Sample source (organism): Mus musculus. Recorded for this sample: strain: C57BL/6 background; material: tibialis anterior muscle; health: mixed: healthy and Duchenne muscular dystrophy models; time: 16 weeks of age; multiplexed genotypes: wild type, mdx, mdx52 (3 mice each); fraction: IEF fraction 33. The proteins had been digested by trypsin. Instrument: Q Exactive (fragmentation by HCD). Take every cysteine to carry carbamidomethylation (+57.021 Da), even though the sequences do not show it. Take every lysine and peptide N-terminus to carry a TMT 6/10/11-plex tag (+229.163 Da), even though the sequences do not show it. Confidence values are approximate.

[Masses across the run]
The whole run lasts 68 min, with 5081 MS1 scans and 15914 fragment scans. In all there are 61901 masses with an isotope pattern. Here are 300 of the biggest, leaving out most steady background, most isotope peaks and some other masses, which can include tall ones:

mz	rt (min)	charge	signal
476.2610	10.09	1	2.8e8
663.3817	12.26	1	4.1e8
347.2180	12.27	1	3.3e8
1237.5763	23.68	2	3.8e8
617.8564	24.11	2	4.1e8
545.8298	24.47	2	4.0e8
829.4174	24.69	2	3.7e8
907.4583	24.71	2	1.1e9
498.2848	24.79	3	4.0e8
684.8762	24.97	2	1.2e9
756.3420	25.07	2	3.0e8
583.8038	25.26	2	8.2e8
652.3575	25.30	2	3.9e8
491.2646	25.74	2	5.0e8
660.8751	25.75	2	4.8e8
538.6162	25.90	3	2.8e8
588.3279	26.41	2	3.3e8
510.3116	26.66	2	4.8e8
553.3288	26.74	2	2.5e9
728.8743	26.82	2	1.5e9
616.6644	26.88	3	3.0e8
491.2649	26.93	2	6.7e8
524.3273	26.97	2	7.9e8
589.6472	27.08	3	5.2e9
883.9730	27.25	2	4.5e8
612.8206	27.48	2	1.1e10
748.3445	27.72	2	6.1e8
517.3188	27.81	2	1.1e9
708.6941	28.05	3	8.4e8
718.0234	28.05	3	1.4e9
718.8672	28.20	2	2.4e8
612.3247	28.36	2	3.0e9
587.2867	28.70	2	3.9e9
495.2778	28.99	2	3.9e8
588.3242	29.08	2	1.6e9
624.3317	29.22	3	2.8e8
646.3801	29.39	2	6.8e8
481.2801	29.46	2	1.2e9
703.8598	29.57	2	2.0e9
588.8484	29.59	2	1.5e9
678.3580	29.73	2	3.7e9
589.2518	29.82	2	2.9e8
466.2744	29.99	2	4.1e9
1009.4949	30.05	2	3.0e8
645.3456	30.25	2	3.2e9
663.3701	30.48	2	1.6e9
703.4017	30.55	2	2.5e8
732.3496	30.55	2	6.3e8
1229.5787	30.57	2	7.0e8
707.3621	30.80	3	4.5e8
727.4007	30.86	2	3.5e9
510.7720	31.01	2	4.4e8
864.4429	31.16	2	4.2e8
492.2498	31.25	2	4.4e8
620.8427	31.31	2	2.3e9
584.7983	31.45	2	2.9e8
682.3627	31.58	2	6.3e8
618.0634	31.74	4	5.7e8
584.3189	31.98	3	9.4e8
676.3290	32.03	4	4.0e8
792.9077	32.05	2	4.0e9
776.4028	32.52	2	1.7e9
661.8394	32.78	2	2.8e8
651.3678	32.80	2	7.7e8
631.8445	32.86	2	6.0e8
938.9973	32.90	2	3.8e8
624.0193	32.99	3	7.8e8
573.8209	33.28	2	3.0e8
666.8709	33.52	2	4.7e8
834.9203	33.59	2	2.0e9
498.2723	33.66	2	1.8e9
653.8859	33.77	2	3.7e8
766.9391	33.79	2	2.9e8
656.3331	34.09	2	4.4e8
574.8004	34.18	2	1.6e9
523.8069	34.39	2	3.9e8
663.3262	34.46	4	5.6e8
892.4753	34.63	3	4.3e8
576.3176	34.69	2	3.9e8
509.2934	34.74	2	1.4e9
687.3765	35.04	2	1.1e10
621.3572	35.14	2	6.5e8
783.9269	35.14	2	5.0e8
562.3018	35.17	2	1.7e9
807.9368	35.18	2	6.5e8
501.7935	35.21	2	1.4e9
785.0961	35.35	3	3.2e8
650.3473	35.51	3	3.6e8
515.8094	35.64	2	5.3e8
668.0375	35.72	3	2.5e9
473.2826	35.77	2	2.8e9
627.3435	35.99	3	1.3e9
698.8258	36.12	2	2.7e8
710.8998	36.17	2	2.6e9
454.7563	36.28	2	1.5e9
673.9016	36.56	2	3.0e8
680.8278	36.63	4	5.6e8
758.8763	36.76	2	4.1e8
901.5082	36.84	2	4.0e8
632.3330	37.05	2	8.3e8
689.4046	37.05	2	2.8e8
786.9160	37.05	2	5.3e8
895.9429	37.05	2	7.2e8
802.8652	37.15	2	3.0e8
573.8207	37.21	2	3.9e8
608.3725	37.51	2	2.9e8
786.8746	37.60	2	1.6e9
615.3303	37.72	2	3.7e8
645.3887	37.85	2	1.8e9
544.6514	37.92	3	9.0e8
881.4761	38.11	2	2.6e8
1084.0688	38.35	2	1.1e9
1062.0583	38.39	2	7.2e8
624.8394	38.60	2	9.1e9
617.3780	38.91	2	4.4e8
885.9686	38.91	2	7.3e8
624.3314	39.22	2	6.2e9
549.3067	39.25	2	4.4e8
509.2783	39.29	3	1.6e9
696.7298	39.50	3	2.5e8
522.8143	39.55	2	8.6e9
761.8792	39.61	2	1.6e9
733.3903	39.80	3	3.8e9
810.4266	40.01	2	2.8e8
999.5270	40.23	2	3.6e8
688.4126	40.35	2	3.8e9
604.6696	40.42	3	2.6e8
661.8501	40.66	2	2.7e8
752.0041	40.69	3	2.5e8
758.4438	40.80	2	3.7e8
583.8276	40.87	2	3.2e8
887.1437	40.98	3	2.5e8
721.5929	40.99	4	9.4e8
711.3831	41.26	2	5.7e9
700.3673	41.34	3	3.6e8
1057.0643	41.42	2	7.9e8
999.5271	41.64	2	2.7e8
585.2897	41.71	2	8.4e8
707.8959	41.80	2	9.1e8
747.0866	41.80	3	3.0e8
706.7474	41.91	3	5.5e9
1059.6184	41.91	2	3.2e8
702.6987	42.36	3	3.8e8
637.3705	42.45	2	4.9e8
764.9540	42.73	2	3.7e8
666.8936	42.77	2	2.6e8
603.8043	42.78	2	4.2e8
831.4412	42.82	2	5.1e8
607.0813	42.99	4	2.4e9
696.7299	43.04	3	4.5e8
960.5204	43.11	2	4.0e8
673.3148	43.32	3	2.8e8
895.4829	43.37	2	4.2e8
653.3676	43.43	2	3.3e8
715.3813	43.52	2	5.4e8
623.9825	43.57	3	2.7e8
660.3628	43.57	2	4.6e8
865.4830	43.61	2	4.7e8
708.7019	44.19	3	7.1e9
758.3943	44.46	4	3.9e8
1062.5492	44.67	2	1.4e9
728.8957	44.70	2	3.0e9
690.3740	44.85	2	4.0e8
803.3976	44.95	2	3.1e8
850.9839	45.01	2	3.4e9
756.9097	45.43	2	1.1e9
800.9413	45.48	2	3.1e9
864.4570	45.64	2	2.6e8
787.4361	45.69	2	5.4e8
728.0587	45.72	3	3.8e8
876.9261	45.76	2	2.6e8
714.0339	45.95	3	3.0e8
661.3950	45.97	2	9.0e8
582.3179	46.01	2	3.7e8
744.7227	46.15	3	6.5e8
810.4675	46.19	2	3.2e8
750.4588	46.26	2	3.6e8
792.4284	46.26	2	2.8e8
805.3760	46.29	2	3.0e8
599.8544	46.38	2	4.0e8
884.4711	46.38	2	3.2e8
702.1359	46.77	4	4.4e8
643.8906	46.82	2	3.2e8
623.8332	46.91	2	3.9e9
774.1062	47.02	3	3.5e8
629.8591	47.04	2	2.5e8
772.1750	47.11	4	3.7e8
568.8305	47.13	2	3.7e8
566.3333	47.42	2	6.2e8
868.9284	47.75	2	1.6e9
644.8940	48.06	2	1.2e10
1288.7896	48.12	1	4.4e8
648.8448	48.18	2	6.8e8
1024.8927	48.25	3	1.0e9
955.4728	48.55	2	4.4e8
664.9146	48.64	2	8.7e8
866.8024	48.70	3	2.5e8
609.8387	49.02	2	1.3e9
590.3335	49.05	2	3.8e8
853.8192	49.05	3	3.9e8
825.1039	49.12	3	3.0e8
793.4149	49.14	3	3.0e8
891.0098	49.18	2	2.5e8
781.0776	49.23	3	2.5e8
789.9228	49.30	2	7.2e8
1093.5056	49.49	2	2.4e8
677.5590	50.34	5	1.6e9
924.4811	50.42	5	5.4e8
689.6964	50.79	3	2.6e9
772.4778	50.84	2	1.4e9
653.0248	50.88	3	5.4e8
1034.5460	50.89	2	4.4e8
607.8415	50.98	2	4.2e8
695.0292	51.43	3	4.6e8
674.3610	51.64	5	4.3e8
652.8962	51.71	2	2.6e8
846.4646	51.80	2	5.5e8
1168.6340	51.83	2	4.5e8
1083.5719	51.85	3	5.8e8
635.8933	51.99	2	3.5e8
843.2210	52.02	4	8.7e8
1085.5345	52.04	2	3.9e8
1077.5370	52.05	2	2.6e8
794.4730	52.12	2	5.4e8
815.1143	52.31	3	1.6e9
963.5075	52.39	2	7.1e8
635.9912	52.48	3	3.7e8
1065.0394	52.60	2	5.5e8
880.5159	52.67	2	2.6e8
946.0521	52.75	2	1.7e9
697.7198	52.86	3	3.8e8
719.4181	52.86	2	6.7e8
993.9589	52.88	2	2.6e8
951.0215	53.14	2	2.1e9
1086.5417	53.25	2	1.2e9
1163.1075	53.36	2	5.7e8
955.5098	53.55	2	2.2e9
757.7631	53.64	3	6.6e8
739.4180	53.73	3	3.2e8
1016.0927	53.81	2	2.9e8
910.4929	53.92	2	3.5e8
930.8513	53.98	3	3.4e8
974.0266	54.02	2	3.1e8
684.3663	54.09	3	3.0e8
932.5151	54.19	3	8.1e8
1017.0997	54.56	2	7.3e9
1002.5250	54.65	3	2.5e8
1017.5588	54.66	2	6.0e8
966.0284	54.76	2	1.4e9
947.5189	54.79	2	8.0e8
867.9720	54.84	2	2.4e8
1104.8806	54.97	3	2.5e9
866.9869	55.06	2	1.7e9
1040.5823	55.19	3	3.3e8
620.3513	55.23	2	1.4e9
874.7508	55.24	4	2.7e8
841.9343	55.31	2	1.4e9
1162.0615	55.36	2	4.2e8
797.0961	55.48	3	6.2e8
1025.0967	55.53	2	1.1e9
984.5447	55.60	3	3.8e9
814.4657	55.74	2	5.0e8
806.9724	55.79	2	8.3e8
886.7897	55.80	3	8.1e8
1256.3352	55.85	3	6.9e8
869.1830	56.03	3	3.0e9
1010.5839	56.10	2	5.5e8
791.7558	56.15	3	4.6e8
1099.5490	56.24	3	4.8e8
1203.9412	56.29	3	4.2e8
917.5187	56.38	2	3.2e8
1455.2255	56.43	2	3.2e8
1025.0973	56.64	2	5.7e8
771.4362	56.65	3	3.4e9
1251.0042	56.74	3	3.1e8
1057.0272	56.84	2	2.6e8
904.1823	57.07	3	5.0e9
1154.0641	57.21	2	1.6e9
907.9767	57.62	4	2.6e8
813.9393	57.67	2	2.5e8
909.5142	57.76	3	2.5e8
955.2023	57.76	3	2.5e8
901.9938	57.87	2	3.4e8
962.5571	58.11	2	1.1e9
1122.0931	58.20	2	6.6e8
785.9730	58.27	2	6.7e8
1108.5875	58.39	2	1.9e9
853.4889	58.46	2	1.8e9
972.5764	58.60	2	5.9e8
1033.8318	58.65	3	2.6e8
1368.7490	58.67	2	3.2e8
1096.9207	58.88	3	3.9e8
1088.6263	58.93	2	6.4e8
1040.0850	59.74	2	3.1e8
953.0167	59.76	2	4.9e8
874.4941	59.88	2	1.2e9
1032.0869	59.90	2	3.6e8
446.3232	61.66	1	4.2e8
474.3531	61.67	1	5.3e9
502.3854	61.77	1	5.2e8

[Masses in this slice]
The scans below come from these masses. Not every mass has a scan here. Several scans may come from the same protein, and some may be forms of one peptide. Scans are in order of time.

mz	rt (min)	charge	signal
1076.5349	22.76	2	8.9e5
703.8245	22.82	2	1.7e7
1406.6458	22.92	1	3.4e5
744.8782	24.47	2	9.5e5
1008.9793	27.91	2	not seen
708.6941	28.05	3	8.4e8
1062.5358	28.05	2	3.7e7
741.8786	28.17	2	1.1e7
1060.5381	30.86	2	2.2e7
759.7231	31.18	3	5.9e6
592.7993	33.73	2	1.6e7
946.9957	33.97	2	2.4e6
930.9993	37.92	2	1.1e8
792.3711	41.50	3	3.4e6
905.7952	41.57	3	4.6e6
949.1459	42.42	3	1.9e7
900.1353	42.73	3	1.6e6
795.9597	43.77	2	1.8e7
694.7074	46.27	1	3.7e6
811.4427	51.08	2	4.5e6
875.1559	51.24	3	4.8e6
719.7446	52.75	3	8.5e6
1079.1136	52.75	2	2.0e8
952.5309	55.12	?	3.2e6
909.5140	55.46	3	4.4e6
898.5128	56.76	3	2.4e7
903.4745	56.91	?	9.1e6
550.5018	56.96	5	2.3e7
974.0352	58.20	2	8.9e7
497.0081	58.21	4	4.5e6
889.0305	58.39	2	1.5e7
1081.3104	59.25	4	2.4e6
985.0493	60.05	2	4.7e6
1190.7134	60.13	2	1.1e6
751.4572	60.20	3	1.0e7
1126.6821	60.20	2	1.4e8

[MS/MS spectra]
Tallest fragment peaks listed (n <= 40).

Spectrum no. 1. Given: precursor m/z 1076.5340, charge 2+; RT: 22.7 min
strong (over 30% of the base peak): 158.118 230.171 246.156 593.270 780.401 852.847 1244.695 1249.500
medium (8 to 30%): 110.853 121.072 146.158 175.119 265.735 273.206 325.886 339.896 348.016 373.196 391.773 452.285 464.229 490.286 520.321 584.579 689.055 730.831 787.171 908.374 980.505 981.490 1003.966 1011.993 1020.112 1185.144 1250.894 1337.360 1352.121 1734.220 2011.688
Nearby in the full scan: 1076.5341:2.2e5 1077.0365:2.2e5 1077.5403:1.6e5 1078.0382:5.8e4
Assignment: TQSKPEDEADEW(diox)AR (toss-up, 40%) / other (toss-up, 60%)
Fragment annotation: y1 at 175.119, cleaved tag at 230.171, y2 at 246.156, y3 at 464.229, y4 at 593.270, b10++ at 780.401, y7 at 908.374, b7 at 1244.695, y10 at 1249.500

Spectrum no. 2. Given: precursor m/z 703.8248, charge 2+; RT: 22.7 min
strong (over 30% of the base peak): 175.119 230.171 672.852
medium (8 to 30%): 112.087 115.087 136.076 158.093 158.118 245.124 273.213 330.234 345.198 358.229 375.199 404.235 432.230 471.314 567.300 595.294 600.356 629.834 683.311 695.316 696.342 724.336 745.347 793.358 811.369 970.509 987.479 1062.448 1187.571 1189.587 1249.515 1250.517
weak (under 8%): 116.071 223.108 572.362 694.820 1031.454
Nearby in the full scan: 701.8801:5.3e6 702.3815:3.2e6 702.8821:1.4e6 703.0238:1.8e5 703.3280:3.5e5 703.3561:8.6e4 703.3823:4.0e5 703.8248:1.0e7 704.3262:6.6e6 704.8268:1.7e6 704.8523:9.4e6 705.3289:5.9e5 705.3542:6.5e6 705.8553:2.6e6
Assignment: DSYESYGNSR (near certain, 99%)
Fragment annotation: imm R-NH3 at 112.087, imm Y at 136.076, y1-NH3 at 158.093, y1 at 175.119, cleaved tag at 230.171, y2-NH3 at 245.124, b1 at 345.198, a2 at 404.235, b2 at 432.230, a3 at 567.300, b3 at 595.294, y6 at 683.311, precursor-H2O++ at 694.820, precursor-NH3++ at 695.316, a4 at 696.342, b4 at 724.336, b5-H2O at 793.358, b5 at 811.369, b7 at 1031.454, y9 at 1062.448

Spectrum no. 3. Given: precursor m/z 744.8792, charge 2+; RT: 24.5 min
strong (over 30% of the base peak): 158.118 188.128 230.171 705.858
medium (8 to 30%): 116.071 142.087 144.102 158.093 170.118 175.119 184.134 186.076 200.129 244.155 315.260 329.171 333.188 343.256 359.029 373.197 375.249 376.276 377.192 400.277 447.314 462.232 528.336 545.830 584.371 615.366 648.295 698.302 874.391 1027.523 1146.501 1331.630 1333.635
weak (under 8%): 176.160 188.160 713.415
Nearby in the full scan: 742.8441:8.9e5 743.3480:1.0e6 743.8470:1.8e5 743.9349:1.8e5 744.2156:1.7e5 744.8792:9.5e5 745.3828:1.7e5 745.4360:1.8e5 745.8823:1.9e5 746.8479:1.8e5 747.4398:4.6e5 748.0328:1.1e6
Assignment: LGQSPEGEEASR (near certain, 99%)
Fragment annotation: y1-NH3 at 158.093, y1 at 175.119, cleaved tag at 230.171, a1 at 315.260, y3 at 333.188, b1 at 343.256, b2 at 400.277, y4 at 462.232, b3 at 528.336, b4 at 615.366, y6 at 648.295, y8 at 874.391, b8 at 1027.523, y11 at 1146.501

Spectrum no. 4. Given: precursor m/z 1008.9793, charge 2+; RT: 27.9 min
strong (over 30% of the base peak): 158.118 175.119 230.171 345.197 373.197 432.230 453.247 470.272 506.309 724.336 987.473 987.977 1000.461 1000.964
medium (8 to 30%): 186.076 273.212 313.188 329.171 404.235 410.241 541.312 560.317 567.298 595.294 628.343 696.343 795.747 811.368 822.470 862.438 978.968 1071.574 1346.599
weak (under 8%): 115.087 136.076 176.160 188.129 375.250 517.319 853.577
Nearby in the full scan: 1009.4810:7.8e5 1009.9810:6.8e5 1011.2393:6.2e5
Against scan 2, this peptide measures about 610.31 Da heavier. Shared peaks include scan 2's b1, b2, b3, b4, b5 and y1.
Assignment: DSYESYGN(deam)SRSAPPTR (toss-up, 60%) / DSYESYGNSRSAPPTR via the M+1 peak (long shot, 30%)
The extra dalton could be deamidation or an isotope peak.
Fragment annotation, taking the likeliest candidate: imm Y at 136.076, y1 at 175.119, cleaved tag at 230.171, b1 at 345.197, a2 at 404.235, b2 at 432.230, y4-NH3 at 453.247, y4 at 470.272, y5 at 541.312, a3 at 567.298, b3 at 595.294, y6 at 628.343, a4 at 696.343, b4 at 724.336, b5 at 811.368, precursor-NH3++ at 1000.461, precursor-NH3++ M+1 at 1000.964

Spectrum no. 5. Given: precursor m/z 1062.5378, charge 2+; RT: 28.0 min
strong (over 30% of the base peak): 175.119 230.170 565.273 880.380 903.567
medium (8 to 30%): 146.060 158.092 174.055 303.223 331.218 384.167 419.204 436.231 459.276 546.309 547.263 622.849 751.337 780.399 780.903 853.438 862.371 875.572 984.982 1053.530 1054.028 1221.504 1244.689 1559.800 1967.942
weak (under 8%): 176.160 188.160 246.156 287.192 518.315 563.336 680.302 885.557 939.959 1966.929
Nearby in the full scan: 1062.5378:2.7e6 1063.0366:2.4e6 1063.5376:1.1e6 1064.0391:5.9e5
Assignment: TQSKPEDEADEW(kyn)AR (very likely, 90%)
Fragment annotation: y1-NH3 at 158.092, y1 at 175.119, cleaved tag at 230.170, y2 at 246.156, a1 at 303.223, b1 at 331.218, y3-NH3 at 419.204, y3 at 436.231, b2 at 459.276, a3 at 518.315, b3 at 546.309, y4-H2O at 547.263, y4 at 565.273, b7++ at 622.849, y5 at 680.302, y6 at 751.337, b10++ at 780.399, b10++ M+1 at 780.903, y7-H2O at 862.371, a4 at 875.572, y7 at 880.380, b4-H2O at 885.557, b4 at 903.567, b12++ at 939.959, precursor-H2O++ at 1053.530, precursor-NH3++ at 1054.028, y10 at 1221.504, b7 at 1244.689, b10 at 1559.800

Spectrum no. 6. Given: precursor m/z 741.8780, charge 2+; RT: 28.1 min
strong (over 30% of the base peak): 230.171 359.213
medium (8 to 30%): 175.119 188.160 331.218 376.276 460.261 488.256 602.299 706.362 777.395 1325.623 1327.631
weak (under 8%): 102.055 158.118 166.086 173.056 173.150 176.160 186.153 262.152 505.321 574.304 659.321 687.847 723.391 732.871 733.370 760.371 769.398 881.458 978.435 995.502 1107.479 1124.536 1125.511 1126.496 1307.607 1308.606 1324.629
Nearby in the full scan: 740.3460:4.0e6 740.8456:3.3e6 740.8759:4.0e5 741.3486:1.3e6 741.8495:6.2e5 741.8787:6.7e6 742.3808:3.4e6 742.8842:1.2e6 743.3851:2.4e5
Assignment: EENGTW(diox)EK (very likely, 90%)
Fragment annotation: imm E at 102.055, cleaved tag at 230.171, a1 at 331.218, b1 at 359.213, y1 at 376.276, a2 at 460.261, b2 at 488.256, y2 at 505.321, a3 at 574.304, b3 at 602.299, b4 at 659.321, y3-NH3 at 706.362, y3 at 723.391, precursor-H2O++ at 732.871, precursor-NH3++ at 733.370, b5 at 760.371, y5 at 881.458, b6 at 978.435, y6 at 995.502, b7 at 1107.479, y7 at 1124.536

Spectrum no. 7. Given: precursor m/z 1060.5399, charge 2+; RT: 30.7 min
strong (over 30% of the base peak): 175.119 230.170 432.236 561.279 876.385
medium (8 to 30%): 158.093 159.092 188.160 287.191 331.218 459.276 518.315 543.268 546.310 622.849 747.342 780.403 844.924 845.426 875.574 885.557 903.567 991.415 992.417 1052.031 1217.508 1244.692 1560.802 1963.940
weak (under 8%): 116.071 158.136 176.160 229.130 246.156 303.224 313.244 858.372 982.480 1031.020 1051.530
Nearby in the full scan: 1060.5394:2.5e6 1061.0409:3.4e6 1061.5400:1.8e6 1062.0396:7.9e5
Relative to scan 5, this peptide measures about 4.00 Da lighter. Shared peaks include that scan's b2, b3, b4, b7, b7++, b10++, y1 and y2. Moved by the same mass: that scan's y3 to 432.236, y4 to 561.279, y6 to 747.342, y7 to 876.385, y10 to 1217.508.
Assignment: TQSKPEDEADEWAR (near certain, 99%)
Fragment annotation: y1-NH3 at 158.093, imm W at 159.092, y1 at 175.119, y2-NH3 at 229.130, cleaved tag at 230.170, y2 at 246.156, a1 at 303.224, b1 at 331.218, y3 at 432.236, b2 at 459.276, a3 at 518.315, y4-H2O at 543.268, b3 at 546.310, y4 at 561.279, b7++ at 622.849, y6 at 747.342, b10++ at 780.403, b11++ at 844.924, b11++ M+1 at 845.426, y7-H2O at 858.372, a4 at 875.574, y7 at 876.385, b4-H2O at 885.557, b4 at 903.567, y8 at 991.415, y8 M+1 at 992.417, precursor-H2O++ at 1051.530, precursor-NH3++ at 1052.031, y10 at 1217.508, b7 at 1244.692

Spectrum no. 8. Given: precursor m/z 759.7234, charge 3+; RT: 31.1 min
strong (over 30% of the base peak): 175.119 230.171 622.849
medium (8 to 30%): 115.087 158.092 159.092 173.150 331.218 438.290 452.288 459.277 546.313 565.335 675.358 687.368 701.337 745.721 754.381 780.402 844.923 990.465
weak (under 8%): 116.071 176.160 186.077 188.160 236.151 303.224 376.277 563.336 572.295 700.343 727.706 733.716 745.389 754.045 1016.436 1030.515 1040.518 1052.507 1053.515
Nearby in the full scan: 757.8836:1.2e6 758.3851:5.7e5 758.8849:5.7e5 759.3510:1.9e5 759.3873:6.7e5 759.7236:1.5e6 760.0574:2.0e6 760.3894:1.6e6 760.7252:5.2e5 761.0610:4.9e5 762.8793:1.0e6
Compared with scan 7, this peptide measures about 157.08 Da heavier. Recurring here: scan 7's b1, b2, b3, b7++, b10++, b11++ and y1.
Assignment: TQSKPEDEADEWAR(cit)R (very likely, 85%) / other (long shot, 15%)
Fragment annotation: y1-NH3 at 158.092, imm W at 159.092, y1 at 175.119, cleaved tag at 230.171, a1 at 303.224, b1 at 331.218, b4++ at 452.288, b2 at 459.277, b3 at 546.313, b6++ at 565.335, y4-NH3 at 572.295, b7++ at 622.849, b8++ at 687.368, y5-NH3 at 701.337, precursor-NH3+++ at 754.045, b10++ at 780.402, b11++ at 844.923, y8-NH3 at 1016.436

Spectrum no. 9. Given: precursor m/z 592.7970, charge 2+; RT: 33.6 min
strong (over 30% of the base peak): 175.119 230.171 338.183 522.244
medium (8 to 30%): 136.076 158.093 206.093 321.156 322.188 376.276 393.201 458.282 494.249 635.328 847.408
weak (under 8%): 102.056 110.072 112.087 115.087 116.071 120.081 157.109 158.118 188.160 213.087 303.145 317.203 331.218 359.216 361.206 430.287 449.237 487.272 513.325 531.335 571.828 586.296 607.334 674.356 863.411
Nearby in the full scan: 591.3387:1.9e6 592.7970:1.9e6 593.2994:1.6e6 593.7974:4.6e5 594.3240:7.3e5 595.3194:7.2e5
Assignment: M(diox)ELPDYR (very likely, 90%)
Fragment annotation: imm E at 102.056, imm R-NH3 at 112.087, imm Y at 136.076, y1-H2O at 157.109, y1-NH3 at 158.093, y1 at 175.119, int(PD) at 213.087, cleaved tag at 230.171, y2-NH3 at 321.156, y2 at 338.183, b1 at 393.201, a2 at 494.249, b2 at 522.244, a3 at 607.334, b3 at 635.328, b5 at 847.408

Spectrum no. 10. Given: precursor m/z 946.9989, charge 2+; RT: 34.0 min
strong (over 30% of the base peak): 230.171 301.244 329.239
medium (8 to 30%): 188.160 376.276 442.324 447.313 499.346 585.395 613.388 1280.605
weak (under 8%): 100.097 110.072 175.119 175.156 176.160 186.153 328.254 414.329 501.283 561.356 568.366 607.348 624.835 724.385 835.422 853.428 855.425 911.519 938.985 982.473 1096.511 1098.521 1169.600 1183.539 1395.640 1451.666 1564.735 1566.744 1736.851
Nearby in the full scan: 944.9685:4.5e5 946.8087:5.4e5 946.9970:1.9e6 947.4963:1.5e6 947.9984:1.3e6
Assignment: VLGNPSNEEM(diox)NAK (very likely, 90%)
Fragment annotation: cleaved tag at 230.171, a1 at 301.244, b1 at 329.239, y1 at 376.276, a2 at 414.329, b2 at 442.324, y2 at 447.313, b3 at 499.346, y3 at 561.356, a4 at 585.395, b4 at 613.388, y4 at 724.385, y5-H2O at 835.422, y5 at 853.428, b7 at 911.519, y6 at 982.473, y7 at 1096.511, b9 at 1169.600, y8 at 1183.539, y9 at 1280.605, y11 at 1451.666, y12 at 1564.735

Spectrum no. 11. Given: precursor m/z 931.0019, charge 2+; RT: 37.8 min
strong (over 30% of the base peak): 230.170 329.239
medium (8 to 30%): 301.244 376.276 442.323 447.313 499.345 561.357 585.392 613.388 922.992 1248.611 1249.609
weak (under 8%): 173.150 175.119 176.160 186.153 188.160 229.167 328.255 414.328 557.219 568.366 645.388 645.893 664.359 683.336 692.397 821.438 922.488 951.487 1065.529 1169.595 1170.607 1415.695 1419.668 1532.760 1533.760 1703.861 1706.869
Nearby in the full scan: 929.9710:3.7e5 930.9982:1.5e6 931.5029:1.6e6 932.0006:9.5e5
Relative to scan 10, the neutral mass is about 31.99 Da lighter. Shared peaks include that scan's b1, b2, b3, b4, b9, y1, y2 and y3. Moved by the same mass: scan 10's y4 to 692.397, y5 to 821.438, y9 to 1248.611, y11 to 1419.668, y12 to 1532.760.
Assignment: VLGNPSNEEMNAK (near certain, 99%)
Fragment annotation: cleaved tag at 230.170, a1 at 301.244, b1 at 329.239, y1 at 376.276, a2 at 414.328, b2 at 442.323, y2 at 447.313, b3 at 499.345, int(PSNEE) at 557.219, y3 at 561.357, a4 at 585.392, b4 at 613.388, y4 at 692.397, y5 at 821.438, precursor-NH3++ at 922.488, b9 at 1169.595, y9 at 1248.611, y9 M+1 at 1249.609, y11 at 1419.668, y12 at 1532.760, y12 M+1 at 1533.760

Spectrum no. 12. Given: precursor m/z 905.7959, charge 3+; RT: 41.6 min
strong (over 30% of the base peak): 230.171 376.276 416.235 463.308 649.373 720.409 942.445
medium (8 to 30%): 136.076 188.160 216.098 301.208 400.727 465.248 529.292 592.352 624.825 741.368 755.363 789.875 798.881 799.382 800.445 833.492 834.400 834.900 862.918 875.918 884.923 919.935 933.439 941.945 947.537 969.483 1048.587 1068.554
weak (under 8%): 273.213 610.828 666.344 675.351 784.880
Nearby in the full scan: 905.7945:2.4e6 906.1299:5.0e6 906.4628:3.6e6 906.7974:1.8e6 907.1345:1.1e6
Assignment: ADLRDEGVYTCSATNLAGESK (near certain, 99%)
Fragment annotation: imm Y at 136.076, int(TN) at 216.098, cleaved tag at 230.171, a1 at 273.213, b1 at 301.208, y1 at 376.276, b5++ at 400.727, b2 at 416.235, y2 at 463.308, b6++ at 465.248, y3 at 592.352, b9++ at 624.825, y4 at 649.373, b10-H2O++ at 666.344, b10++ at 675.351, y5 at 720.409, b11++ at 755.363, b12-H2O++ at 789.875, b12++ at 798.881, b12++ M+1 at 799.382, b5 at 800.445, y6 at 833.492, b13++ at 834.400, b13++ M+1 at 834.900, b14-H2O++ at 875.918, b14++ at 884.923, b15-NH3++ at 933.439, b15++ at 941.945, b15++ M+1 at 942.445, y7 at 947.537, b7-NH3 at 969.483, y8 at 1048.587, b8-NH3 at 1068.554

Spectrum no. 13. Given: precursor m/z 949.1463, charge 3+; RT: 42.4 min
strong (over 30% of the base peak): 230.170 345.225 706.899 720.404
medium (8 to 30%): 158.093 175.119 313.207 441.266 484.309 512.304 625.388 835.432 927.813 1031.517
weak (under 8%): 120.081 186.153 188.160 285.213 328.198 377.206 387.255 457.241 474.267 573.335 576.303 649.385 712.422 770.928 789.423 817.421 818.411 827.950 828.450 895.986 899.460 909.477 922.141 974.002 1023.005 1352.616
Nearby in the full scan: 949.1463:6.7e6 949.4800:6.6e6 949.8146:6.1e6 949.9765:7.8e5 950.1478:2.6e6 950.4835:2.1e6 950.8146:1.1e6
Assignment: M(ox)QAISNNKDQGGYEDFVEGLR (very likely, 90%)
Fragment annotation: imm F at 120.081, y1-NH3 at 158.093, y1 at 175.119, cleaved tag at 230.170, y3-NH3 at 328.198, y3 at 345.225, b1 at 377.206, b2-CH4SO at 441.266, y4-NH3 at 457.241, y4 at 474.267, b3-CH4SO at 512.304, y5 at 573.335, b3 at 576.303, b4-CH4SO at 625.388, b5-CH4SO at 712.422, y6 at 720.404, y7-H2O at 817.421, y7-NH3 at 818.411, y7 at 835.432, precursor-CH4SO+++ at 927.813, y12-NH3 at 1352.616

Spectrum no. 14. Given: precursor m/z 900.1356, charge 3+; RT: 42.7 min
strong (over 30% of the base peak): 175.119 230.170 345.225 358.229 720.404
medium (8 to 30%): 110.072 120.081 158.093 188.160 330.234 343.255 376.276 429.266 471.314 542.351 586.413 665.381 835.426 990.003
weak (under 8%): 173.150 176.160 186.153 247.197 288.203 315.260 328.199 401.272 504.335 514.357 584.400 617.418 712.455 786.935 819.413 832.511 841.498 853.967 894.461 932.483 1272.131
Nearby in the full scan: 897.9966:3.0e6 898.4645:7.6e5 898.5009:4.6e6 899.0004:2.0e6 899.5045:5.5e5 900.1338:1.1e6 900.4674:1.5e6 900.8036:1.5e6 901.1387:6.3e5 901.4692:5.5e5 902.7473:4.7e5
Relative to scan 13, this peptide measures about 147.03 Da lighter. The peaks in common include that scan's y1, y3, y6 and y7. Moved by the same mass: scan 13's b3 to 429.266 (b2 here).
Assignment: QAISNNKDQGGYEDFVEGLR (very likely, 90%)
Fragment annotation: imm F at 120.081, y1-NH3 at 158.093, y1 at 175.119, cleaved tag at 230.170, y2 at 288.203, y3-NH3 at 328.199, a1 at 330.234, y3 at 345.225, b1 at 358.229, a2 at 401.272, b2 at 429.266, a3 at 514.357, b3 at 542.351, b8++ at 665.381, y6 at 720.404, y7 at 835.426, precursor-NH3+++ at 894.461, b13++ at 932.483, b14++ at 990.003

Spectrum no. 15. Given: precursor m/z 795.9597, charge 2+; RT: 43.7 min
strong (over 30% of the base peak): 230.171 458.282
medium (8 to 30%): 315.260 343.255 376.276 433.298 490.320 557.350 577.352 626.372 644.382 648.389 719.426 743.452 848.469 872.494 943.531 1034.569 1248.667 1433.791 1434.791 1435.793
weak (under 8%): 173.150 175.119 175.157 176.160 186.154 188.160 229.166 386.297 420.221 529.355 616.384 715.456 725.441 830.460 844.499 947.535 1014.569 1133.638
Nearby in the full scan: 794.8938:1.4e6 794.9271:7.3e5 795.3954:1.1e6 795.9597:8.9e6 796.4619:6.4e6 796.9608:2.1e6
Assignment: IDVSVEAASGGK (near certain, 99%)
Fragment annotation: cleaved tag at 230.171, a1 at 315.260, b1 at 343.255, y1 at 376.276, y2 at 433.298, b2 at 458.282, y3 at 490.320, a3 at 529.355, b3 at 557.350, y4 at 577.352, a4 at 616.384, b4-H2O at 626.372, b4 at 644.382, y5 at 648.389, a5 at 715.456, y6 at 719.426, b5-H2O at 725.441, b5 at 743.452, y7-H2O at 830.460, a6 at 844.499, y7 at 848.469, b6 at 872.494, b7 at 943.531, y8 at 947.535, b8 at 1014.569, y9 at 1034.569, y10 at 1133.638, y11 at 1248.667

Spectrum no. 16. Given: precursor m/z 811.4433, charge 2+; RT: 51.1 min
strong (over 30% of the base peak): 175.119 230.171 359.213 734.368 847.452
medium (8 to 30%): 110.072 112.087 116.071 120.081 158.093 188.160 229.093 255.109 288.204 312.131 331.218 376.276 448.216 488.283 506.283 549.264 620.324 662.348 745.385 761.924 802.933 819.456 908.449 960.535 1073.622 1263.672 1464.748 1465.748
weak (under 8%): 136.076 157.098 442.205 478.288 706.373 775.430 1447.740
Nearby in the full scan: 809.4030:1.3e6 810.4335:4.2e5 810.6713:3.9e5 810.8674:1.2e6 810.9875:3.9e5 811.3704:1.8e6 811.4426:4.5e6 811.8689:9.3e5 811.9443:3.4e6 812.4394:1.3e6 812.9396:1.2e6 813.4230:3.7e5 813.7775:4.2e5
Assignment: EFNNLLITGTDR (near certain, 99%)
Fragment annotation: imm R-NH3 at 112.087, imm F at 120.081, y1-NH3 at 158.093, y1 at 175.119, int(NN) at 229.093, cleaved tag at 230.171, a1 at 331.218, b1 at 359.213, y4 at 448.216, a2 at 478.288, b2 at 506.283, y5 at 549.264, b3 at 620.324, y6 at 662.348, a4 at 706.373, b4 at 734.368, y7 at 775.430, precursor-NH3++ at 802.933, a5 at 819.456, b5 at 847.452, b6 at 960.535, b7 at 1073.622, y11 at 1263.672

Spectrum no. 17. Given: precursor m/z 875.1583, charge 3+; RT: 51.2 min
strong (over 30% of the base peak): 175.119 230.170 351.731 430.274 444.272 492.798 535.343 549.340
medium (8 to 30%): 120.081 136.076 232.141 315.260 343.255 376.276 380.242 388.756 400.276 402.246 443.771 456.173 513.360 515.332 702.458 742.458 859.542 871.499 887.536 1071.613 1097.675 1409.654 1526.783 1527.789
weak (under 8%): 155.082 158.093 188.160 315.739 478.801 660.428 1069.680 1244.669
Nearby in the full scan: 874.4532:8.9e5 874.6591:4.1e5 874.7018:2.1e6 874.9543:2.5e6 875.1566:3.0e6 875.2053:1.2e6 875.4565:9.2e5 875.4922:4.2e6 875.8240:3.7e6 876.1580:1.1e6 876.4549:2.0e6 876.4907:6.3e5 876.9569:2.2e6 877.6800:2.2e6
Assignment: KDGQPLPGEGDSLEQVLAVGR (near certain, 98%)
Fragment annotation: int(PG) at 155.082, y1-NH3 at 158.093, y1 at 175.119, cleaved tag at 230.170, y2 at 232.141, b2++ at 351.731, b3++ at 380.242, y4 at 402.246, b4++ at 444.272, int(PGEGD) at 456.173, b5++ at 492.798, y5 at 515.332, b6++ at 549.340, b2 at 702.458, y7 at 742.458, a4 at 859.542, y8 at 871.499, b4 at 887.536, a6 at 1069.680, y10 at 1071.613, b6 at 1097.675, y15 at 1526.783, y15 M+1 at 1527.789

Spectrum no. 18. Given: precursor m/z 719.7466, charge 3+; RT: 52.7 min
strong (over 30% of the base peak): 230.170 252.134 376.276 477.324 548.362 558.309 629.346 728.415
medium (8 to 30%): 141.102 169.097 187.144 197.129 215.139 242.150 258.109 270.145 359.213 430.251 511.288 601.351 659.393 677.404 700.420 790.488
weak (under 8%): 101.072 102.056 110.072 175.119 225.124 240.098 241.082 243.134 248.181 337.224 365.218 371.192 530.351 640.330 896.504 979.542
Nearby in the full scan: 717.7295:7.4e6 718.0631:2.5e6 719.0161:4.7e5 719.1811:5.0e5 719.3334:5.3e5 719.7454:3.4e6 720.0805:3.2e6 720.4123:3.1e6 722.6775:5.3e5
Assignment: EAQAVPATLQELEATK (near certain, 99%)
Fragment annotation: imm Q at 101.072, imm E at 102.056, int(PA-CO) at 141.102, int(PA) at 169.097, int(TL-CO) at 187.144, int(VP) at 197.129, int(TL) at 215.139, int(EL-H2O) at 225.124, cleaved tag at 230.170, int(QE-H2O) at 240.098, int(LQ) at 242.150, int(EL) at 243.134, int(PAT-H2O) at 252.134, int(QE) at 258.109, int(PAT) at 270.145, b1 at 359.213, int(LQE) at 371.192, y1 at 376.276, b2 at 430.251, y2 at 477.324, int(PATLQ) at 511.288, y3-H2O at 530.351, y3 at 548.362, b3 at 558.309, a4 at 601.351, b4 at 629.346, int(PATLQE) at 640.330, y4-H2O at 659.393, y4 at 677.404, a5 at 700.420, b5 at 728.415, y5 at 790.488, b7 at 896.504, b8-H2O at 979.542

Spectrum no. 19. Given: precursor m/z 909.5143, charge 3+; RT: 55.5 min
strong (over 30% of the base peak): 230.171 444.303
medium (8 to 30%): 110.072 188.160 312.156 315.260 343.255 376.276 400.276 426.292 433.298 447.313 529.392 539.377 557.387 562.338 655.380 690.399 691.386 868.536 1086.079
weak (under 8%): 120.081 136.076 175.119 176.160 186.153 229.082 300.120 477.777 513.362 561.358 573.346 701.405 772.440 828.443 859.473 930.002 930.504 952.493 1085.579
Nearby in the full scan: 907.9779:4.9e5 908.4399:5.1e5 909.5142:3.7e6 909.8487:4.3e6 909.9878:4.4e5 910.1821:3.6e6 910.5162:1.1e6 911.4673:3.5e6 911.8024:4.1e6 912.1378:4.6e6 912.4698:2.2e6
Assignment: unassigned

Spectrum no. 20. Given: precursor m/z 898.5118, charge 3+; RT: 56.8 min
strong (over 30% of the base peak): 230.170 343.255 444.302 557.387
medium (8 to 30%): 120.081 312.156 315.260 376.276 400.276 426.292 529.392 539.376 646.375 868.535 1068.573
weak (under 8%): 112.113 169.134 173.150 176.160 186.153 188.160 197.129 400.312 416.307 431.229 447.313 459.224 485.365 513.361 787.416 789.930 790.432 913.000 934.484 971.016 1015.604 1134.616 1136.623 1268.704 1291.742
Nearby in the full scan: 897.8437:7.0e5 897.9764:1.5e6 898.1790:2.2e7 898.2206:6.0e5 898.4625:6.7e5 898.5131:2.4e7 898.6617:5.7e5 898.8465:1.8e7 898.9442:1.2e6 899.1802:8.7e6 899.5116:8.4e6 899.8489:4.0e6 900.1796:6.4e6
Assignment: ITLPVDFVTADKFDEN(-nh3)AK (long shot, 30%) / other (likely, 70%)
Fragment annotation: imm F at 120.081, int(PV-CO) at 169.134, int(PV) at 197.129, cleaved tag at 230.170, int(PVD) at 312.156, a1 at 315.260, b1 at 343.255, y1 at 376.276, a2 at 416.307, b2-H2O at 426.292, b2 at 444.302, y2 at 447.313, int(PVDF) at 459.224, a3 at 529.392, b3-H2O at 539.376, b3 at 557.387, b6 at 868.535, b7 at 1015.604

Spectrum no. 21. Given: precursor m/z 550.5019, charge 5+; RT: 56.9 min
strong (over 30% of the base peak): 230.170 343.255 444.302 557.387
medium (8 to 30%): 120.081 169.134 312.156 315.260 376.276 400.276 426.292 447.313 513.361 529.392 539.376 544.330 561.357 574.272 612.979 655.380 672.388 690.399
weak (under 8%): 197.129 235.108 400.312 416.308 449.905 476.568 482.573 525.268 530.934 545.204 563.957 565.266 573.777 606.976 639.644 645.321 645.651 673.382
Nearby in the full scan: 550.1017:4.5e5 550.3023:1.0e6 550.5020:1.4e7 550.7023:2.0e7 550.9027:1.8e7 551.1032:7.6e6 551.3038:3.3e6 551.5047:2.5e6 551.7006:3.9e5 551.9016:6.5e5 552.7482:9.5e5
Assignment: ITLPVDFVTADKFDENAK and a calcium ion in place of two protons (+37.947 Da), position not fixed by the fragments (toss-up, 40%) / other (toss-up, 60%)
Fragment annotation: imm F at 120.081, int(PV-CO) at 169.134, int(PV) at 197.129, cleaved tag at 230.170, int(PVD) at 312.156, a1 at 315.260, b1 at 343.255, y1 at 376.276, a2 at 416.308, b2-H2O at 426.292, b2 at 444.302, y2 at 447.313, a3 at 529.392, b3-H2O at 539.376, y3-NH3 at 544.330, b3 at 557.387, y3 at 561.357, y7++ at 655.380, y4-H2O at 672.388, y4 at 690.399

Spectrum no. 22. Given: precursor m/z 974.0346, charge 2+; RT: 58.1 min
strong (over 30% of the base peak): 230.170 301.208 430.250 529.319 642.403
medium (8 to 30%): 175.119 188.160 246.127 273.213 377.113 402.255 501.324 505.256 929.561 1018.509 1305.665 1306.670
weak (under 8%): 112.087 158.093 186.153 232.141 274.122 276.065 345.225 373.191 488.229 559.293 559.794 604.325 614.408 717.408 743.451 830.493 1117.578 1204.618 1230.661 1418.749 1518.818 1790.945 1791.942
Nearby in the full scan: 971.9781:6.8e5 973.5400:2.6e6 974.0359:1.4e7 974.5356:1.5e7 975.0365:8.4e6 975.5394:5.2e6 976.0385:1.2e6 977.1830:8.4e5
Assignment: AEVITCDVLLVCIGR (near certain, 99%)
Fragment annotation: imm R-NH3 at 112.087, y1-NH3 at 158.093, y1 at 175.119, cleaved tag at 230.170, y2 at 232.141, int(CI-CO) at 246.127, a1 at 273.213, int(CI) at 274.122, int(CD) at 276.065, b1 at 301.208, y3 at 345.225, int(LVC) at 373.191, int(TCD) at 377.113, a2 at 402.255, b2 at 430.250, y4-NH3 at 488.229, a3 at 501.324, y4 at 505.256, b3 at 529.319, y5 at 604.325, a4 at 614.408, b4 at 642.403, y6 at 717.408, b5 at 743.451, y7 at 830.493, y8 at 929.561, b7 at 1018.509, b8 at 1117.578, y10 at 1204.618, b9 at 1230.661, y11 at 1305.665, y11 M+1 at 1306.670, y12 at 1418.749

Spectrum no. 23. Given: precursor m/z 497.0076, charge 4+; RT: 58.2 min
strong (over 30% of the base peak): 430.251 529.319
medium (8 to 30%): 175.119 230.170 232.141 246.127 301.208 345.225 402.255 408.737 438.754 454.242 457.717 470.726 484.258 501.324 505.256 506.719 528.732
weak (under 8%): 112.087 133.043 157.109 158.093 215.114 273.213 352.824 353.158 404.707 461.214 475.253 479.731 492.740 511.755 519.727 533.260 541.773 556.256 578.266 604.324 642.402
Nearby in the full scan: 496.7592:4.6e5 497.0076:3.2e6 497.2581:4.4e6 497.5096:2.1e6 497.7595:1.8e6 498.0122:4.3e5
Relative to scan 22, the neutral mass is about 37.95 Da heavier. Recurring here: that scan's b2, b3, b4, y1, y2, y3, y4 and y5.
Assignment: AEVITCDVLLVCIGR plus a calcium ion in place of two protons (+37.947 Da), site not determined (very likely, 90%)
Fragment annotation: imm R-NH3 at 112.087, imm C(cam) at 133.043, y1-H2O at 157.109, y1-NH3 at 158.093, y1 at 175.119, y2-NH3 at 215.114, cleaved tag at 230.170, y2 at 232.141, a1 at 273.213, b1 at 301.208, y3 at 345.225, a2 at 402.255, b2 at 430.251, a3 at 501.324, y4 at 505.256, b3 at 529.319, y9-NH3++ at 533.260, y9++ at 541.773, y5 at 604.324, b4 at 642.402

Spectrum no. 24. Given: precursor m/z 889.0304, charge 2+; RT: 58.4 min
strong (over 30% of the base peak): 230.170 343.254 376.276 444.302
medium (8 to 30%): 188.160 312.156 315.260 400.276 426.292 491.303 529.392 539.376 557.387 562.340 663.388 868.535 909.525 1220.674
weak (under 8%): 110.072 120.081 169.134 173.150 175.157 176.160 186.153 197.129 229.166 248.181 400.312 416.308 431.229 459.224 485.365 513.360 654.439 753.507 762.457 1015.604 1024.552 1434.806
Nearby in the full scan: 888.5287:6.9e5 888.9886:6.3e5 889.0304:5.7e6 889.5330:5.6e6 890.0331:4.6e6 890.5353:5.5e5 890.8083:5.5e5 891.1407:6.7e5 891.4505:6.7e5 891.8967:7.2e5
Assignment: ITLPVDFVTADK (near certain, 99%)
Fragment annotation: imm F at 120.081, int(PV-CO) at 169.134, int(PV) at 197.129, cleaved tag at 230.170, int(PVD) at 312.156, a1 at 315.260, b1 at 343.254, y1 at 376.276, a2 at 416.308, b2-H2O at 426.292, b2 at 444.302, int(PVDF) at 459.224, y2 at 491.303, a3 at 529.392, b3-H2O at 539.376, b3 at 557.387, y3 at 562.340, b4 at 654.439, y4 at 663.388, b5 at 753.507, y5 at 762.457, b6 at 868.535, y6 at 909.525, b7 at 1015.604, y7 at 1024.552, y9 at 1220.674, y11 at 1434.806

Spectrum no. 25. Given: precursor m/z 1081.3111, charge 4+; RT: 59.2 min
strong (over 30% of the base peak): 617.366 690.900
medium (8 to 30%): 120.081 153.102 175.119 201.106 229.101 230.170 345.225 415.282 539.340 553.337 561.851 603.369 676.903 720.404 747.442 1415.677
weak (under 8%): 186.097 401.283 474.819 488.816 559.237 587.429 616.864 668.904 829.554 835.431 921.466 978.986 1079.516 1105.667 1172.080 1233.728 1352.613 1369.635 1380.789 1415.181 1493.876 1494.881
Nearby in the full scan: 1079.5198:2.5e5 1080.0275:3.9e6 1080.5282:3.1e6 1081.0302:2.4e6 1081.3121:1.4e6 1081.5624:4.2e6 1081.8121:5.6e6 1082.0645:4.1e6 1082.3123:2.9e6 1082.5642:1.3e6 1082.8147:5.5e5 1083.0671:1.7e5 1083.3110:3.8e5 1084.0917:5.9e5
Against scan 14, this peptide measures about 1623.83 Da heavier. Recurring here: scan 14's y1, y3, y6 and y7.
Assignment: KIEFEQFLPMMQAISNN(deam)KDQGGYEDFVEGLR (very likely, 85%) / KIEFEQFLPMMQAISN(deam)NKDQGGYEDFVEGLR (long shot, 10%)
Same sequence; the site is what is uncertain.
Fragment annotation, taking the likeliest candidate: imm F at 120.081, y1 at 175.119, int(PM-CO) at 201.106, int(PM) at 229.101, cleaved tag at 230.170, y3 at 345.225, b3++ at 415.282, b4++ at 488.816, b5++ at 553.337, int(PMMQA) at 559.237, b1 at 587.429, b6++ at 617.366, b7++ at 690.900, y6 at 720.404, b8++ at 747.442, b3 at 829.554, y7 at 835.431, y14++ at 921.466, y15++ at 978.986, y17++ at 1079.516, b5 at 1105.667, b6 at 1233.728, y12-NH3 at 1352.613, y12 at 1369.635, b7 at 1380.789, y23++ at 1415.181, y23++ M+1 at 1415.677, b8 at 1493.876, b8 M+1 at 1494.881

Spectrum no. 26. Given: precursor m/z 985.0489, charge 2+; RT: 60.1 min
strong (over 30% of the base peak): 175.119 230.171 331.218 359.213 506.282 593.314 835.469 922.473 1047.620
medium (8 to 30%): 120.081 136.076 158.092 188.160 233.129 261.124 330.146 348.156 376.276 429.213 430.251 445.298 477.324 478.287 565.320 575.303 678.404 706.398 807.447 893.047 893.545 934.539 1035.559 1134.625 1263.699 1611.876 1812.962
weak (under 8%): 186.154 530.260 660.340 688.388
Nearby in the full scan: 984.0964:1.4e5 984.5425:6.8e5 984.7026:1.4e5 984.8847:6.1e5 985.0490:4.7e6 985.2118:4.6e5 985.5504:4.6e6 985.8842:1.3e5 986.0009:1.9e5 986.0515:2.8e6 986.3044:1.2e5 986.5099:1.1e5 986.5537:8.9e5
Assignment: EFSITDLVPYSVTLR (near certain, 99%)
Fragment annotation: imm F at 120.081, imm Y at 136.076, y1-NH3 at 158.092, y1 at 175.119, cleaved tag at 230.171, int(PY-CO) at 233.129, int(PY) at 261.124, int(PYS-H2O) at 330.146, a1 at 331.218, int(PYS) at 348.156, b1 at 359.213, a2 at 478.287, b2 at 506.282, a3 at 565.320, b3-H2O at 575.303, b3 at 593.314, a4 at 678.404, b4-H2O at 688.388, b4 at 706.398, b5 at 807.447, y7 at 835.469, b6 at 922.473, y8 at 934.539, b7 at 1035.559, y9 at 1047.620, b8 at 1134.625, y11 at 1263.699

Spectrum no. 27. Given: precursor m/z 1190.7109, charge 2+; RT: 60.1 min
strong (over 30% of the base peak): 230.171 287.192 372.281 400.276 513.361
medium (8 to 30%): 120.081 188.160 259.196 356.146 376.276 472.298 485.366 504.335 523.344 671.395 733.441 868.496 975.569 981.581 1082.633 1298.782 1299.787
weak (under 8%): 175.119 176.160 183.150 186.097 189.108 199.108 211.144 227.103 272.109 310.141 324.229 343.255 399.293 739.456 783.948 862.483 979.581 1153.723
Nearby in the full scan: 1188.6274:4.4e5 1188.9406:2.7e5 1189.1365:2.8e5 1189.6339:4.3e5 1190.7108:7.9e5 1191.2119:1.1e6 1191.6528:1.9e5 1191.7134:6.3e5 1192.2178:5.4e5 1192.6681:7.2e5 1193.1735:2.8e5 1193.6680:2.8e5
Assignment: GLLPEELTPLILETQKQ (near certain, 99%)
Fragment annotation: int(LP-CO) at 183.150, int(TP) at 199.108, int(LP) at 211.144, int(PE) at 227.103, cleaved tag at 230.171, a1 at 259.196, b1 at 287.192, int(LLP) at 324.229, int(PEE) at 356.146, a2 at 372.281, b2 at 400.276, a3 at 485.366, y2 at 504.335, b3 at 513.361, y4 at 733.441, b5 at 739.456, y5 at 862.483, b6 at 868.496, y6 at 975.569, b7 at 981.581, b8 at 1082.633, y9 at 1298.782, y9 M+1 at 1299.787

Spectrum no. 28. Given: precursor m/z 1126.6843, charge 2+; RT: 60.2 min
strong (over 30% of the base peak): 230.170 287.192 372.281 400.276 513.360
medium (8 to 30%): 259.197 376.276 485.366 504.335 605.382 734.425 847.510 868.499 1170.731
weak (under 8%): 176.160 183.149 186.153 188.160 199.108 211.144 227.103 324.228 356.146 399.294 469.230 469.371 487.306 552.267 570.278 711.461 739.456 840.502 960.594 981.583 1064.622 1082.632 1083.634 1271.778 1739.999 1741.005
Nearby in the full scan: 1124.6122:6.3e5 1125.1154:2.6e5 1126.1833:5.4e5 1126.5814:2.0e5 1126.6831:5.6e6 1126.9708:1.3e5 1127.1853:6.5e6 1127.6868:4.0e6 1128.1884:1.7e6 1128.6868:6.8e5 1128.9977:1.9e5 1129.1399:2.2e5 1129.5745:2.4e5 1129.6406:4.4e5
Compared with scan 27, the neutral mass is about 128.05 Da lighter. Recurring here: that scan's b1, b2, b3, b5, b6, b7 and b8. Shifted by that mass: that scan's y2 to 376.276 (y1 here), y4 to 605.382 (y3 here), y5 to 734.425 (y4 here), y6 to 847.510 (y5 here), y9 to 1170.731 (y8 here).
Assignment: GLLPEELTPLILETQK (near certain, 99%)
Fragment annotation: int(LP-CO) at 183.149, int(TP) at 199.108, int(LP) at 211.144, int(PE) at 227.103, cleaved tag at 230.170, a1 at 259.197, b1 at 287.192, int(LLP) at 324.228, int(PEE) at 356.146, a2 at 372.281, y1 at 376.276, b2 at 400.276, int(LPEE) at 469.230, a3 at 485.366, y2-NH3 at 487.306, y2 at 504.335, b3 at 513.360, int(PEELT) at 570.278, y3 at 605.382, a5 at 711.461, y4 at 734.425, b5 at 739.456, a6 at 840.502, y5 at 847.510, b6 at 868.499, y6 at 960.594, b7 at 981.583, b8-H2O at 1064.622, b8 at 1082.632, b8 M+1 at 1083.634, y8 at 1170.731, y9 at 1271.778, y13 at 1739.999, y13 M+1 at 1741.005

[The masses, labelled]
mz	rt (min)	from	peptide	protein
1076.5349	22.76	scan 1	TQSKPEDEADEW(diox)AR (only a guess)	Ldb3, if the peptide is right
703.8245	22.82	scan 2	DSYESYGNSR	Rbmx (or a close relative)
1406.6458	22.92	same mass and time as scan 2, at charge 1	DSYESYGNSR	Rbmx (or a close relative)
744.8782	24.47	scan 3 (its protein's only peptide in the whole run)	LGQSPEGEEASR	Pnck (rests on one peptide)
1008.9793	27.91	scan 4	DSYESYGN(deam)SRSAPPTR (uncertain)	Rbmx (or a close relative)
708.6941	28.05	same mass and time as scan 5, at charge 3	TQSKPEDEADEW(kyn)AR	Ldb3
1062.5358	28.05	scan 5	TQSKPEDEADEW(kyn)AR	Ldb3
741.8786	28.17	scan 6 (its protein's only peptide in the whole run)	EENGTW(diox)EK	Sec13 (rests on one peptide)
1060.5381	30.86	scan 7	TQSKPEDEADEWAR	Ldb3
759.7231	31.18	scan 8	TQSKPEDEADEWAR(cit)R	Ldb3
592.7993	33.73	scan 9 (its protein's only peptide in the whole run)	M(diox)ELPDYR	Ndufb3 (rests on one peptide)
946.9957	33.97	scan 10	VLGNPSNEEM(diox)NAK	Myl1
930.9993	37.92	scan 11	VLGNPSNEEMNAK	Myl1
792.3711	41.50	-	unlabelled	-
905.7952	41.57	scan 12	ADLRDEGVYTCSATNLAGESK	Hmcn2
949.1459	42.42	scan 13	M(ox)QAISNNKDQGGYEDFVEGLR	Myl1
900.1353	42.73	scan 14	QAISNNKDQGGYEDFVEGLR	Myl1
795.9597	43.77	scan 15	IDVSVEAASGGK	Dld
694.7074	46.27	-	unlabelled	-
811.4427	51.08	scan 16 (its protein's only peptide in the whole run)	EFNNLLITGTDR	Ppfia1 (rests on one peptide)
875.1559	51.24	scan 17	KDGQPLPGEGDSLEQVLAVGR	Hmcn2
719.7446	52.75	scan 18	EAQAVPATLQELEATK	Plec
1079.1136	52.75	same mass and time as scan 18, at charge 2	EAQAVPATLQELEATK	Plec
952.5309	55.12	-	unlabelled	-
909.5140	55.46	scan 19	unlabelled	-
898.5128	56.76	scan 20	ITLPVDFVTADKFDEN(-nh3)AK (only a guess)	Pgk1, if the peptide is right
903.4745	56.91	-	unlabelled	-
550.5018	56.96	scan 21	ITLPVDFVTADKFDENAK, carrying a calcium ion in place of two protons (+37.947 Da) at an undetermined site (only a guess)	Pgk1, if the peptide is right
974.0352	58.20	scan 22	AEVITCDVLLVCIGR	Dld
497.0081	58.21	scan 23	AEVITCDVLLVCIGR, carrying a calcium ion in place of two protons (+37.947 Da) at an undetermined site	Dld
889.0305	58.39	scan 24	ITLPVDFVTADK	Pgk1
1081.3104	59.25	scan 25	KIEFEQFLPMMQAISNN(deam)KDQGGYEDFVEGLR (site uncertain)	Myl1
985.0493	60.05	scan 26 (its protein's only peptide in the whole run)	EFSITDLVPYSVTLR	Hspa4l (rests on one peptide)
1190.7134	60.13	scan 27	GLLPEELTPLILETQKQ	Etfa
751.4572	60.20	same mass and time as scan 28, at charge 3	GLLPEELTPLILETQK	Etfa
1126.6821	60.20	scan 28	GLLPEELTPLILETQK	Etfa

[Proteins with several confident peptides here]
- Scans 2 and 4: 2 peptides of RNA-binding motif protein, X chromosome (Rbmx, Q9WV02). These scans cover residues 283-298 of its 391 residues. Each could also come from a close relative.
- Scans 5, 7 and 8: 2 peptides of LIM domain-binding protein 3 (Ldb3, Q9JKS4). These scans cover residues 249-263 of its 723 residues. Scan 1 may belong here too.
- Scans 10, 11, 13, 14 and 25: 4 peptides of Myosin light chain 1/3, skeletal muscle isoform (Myl1, P05977). These scans cover residues 88-131 of its 188 residues.
- Scans 12 and 17: 2 peptides of Hemicentin-2 (Hmcn2, A2AJ76). These scans cover residues 1889-1909 and 2232-2252 of its 5100 residues.
- Scans 15, 22 and 23: 2 peptides of Dihydrolipoyl dehydrogenase, mitochondrial (Dld, O08749). These scans cover residues 289-315 of its 509 residues.
- Scans 27 and 28: 2 peptides of Electron transfer flavoprotein subunit alpha, mitochondrial (Etfa, Q99LC5). These scans cover residues 86-102 of its 333 residues.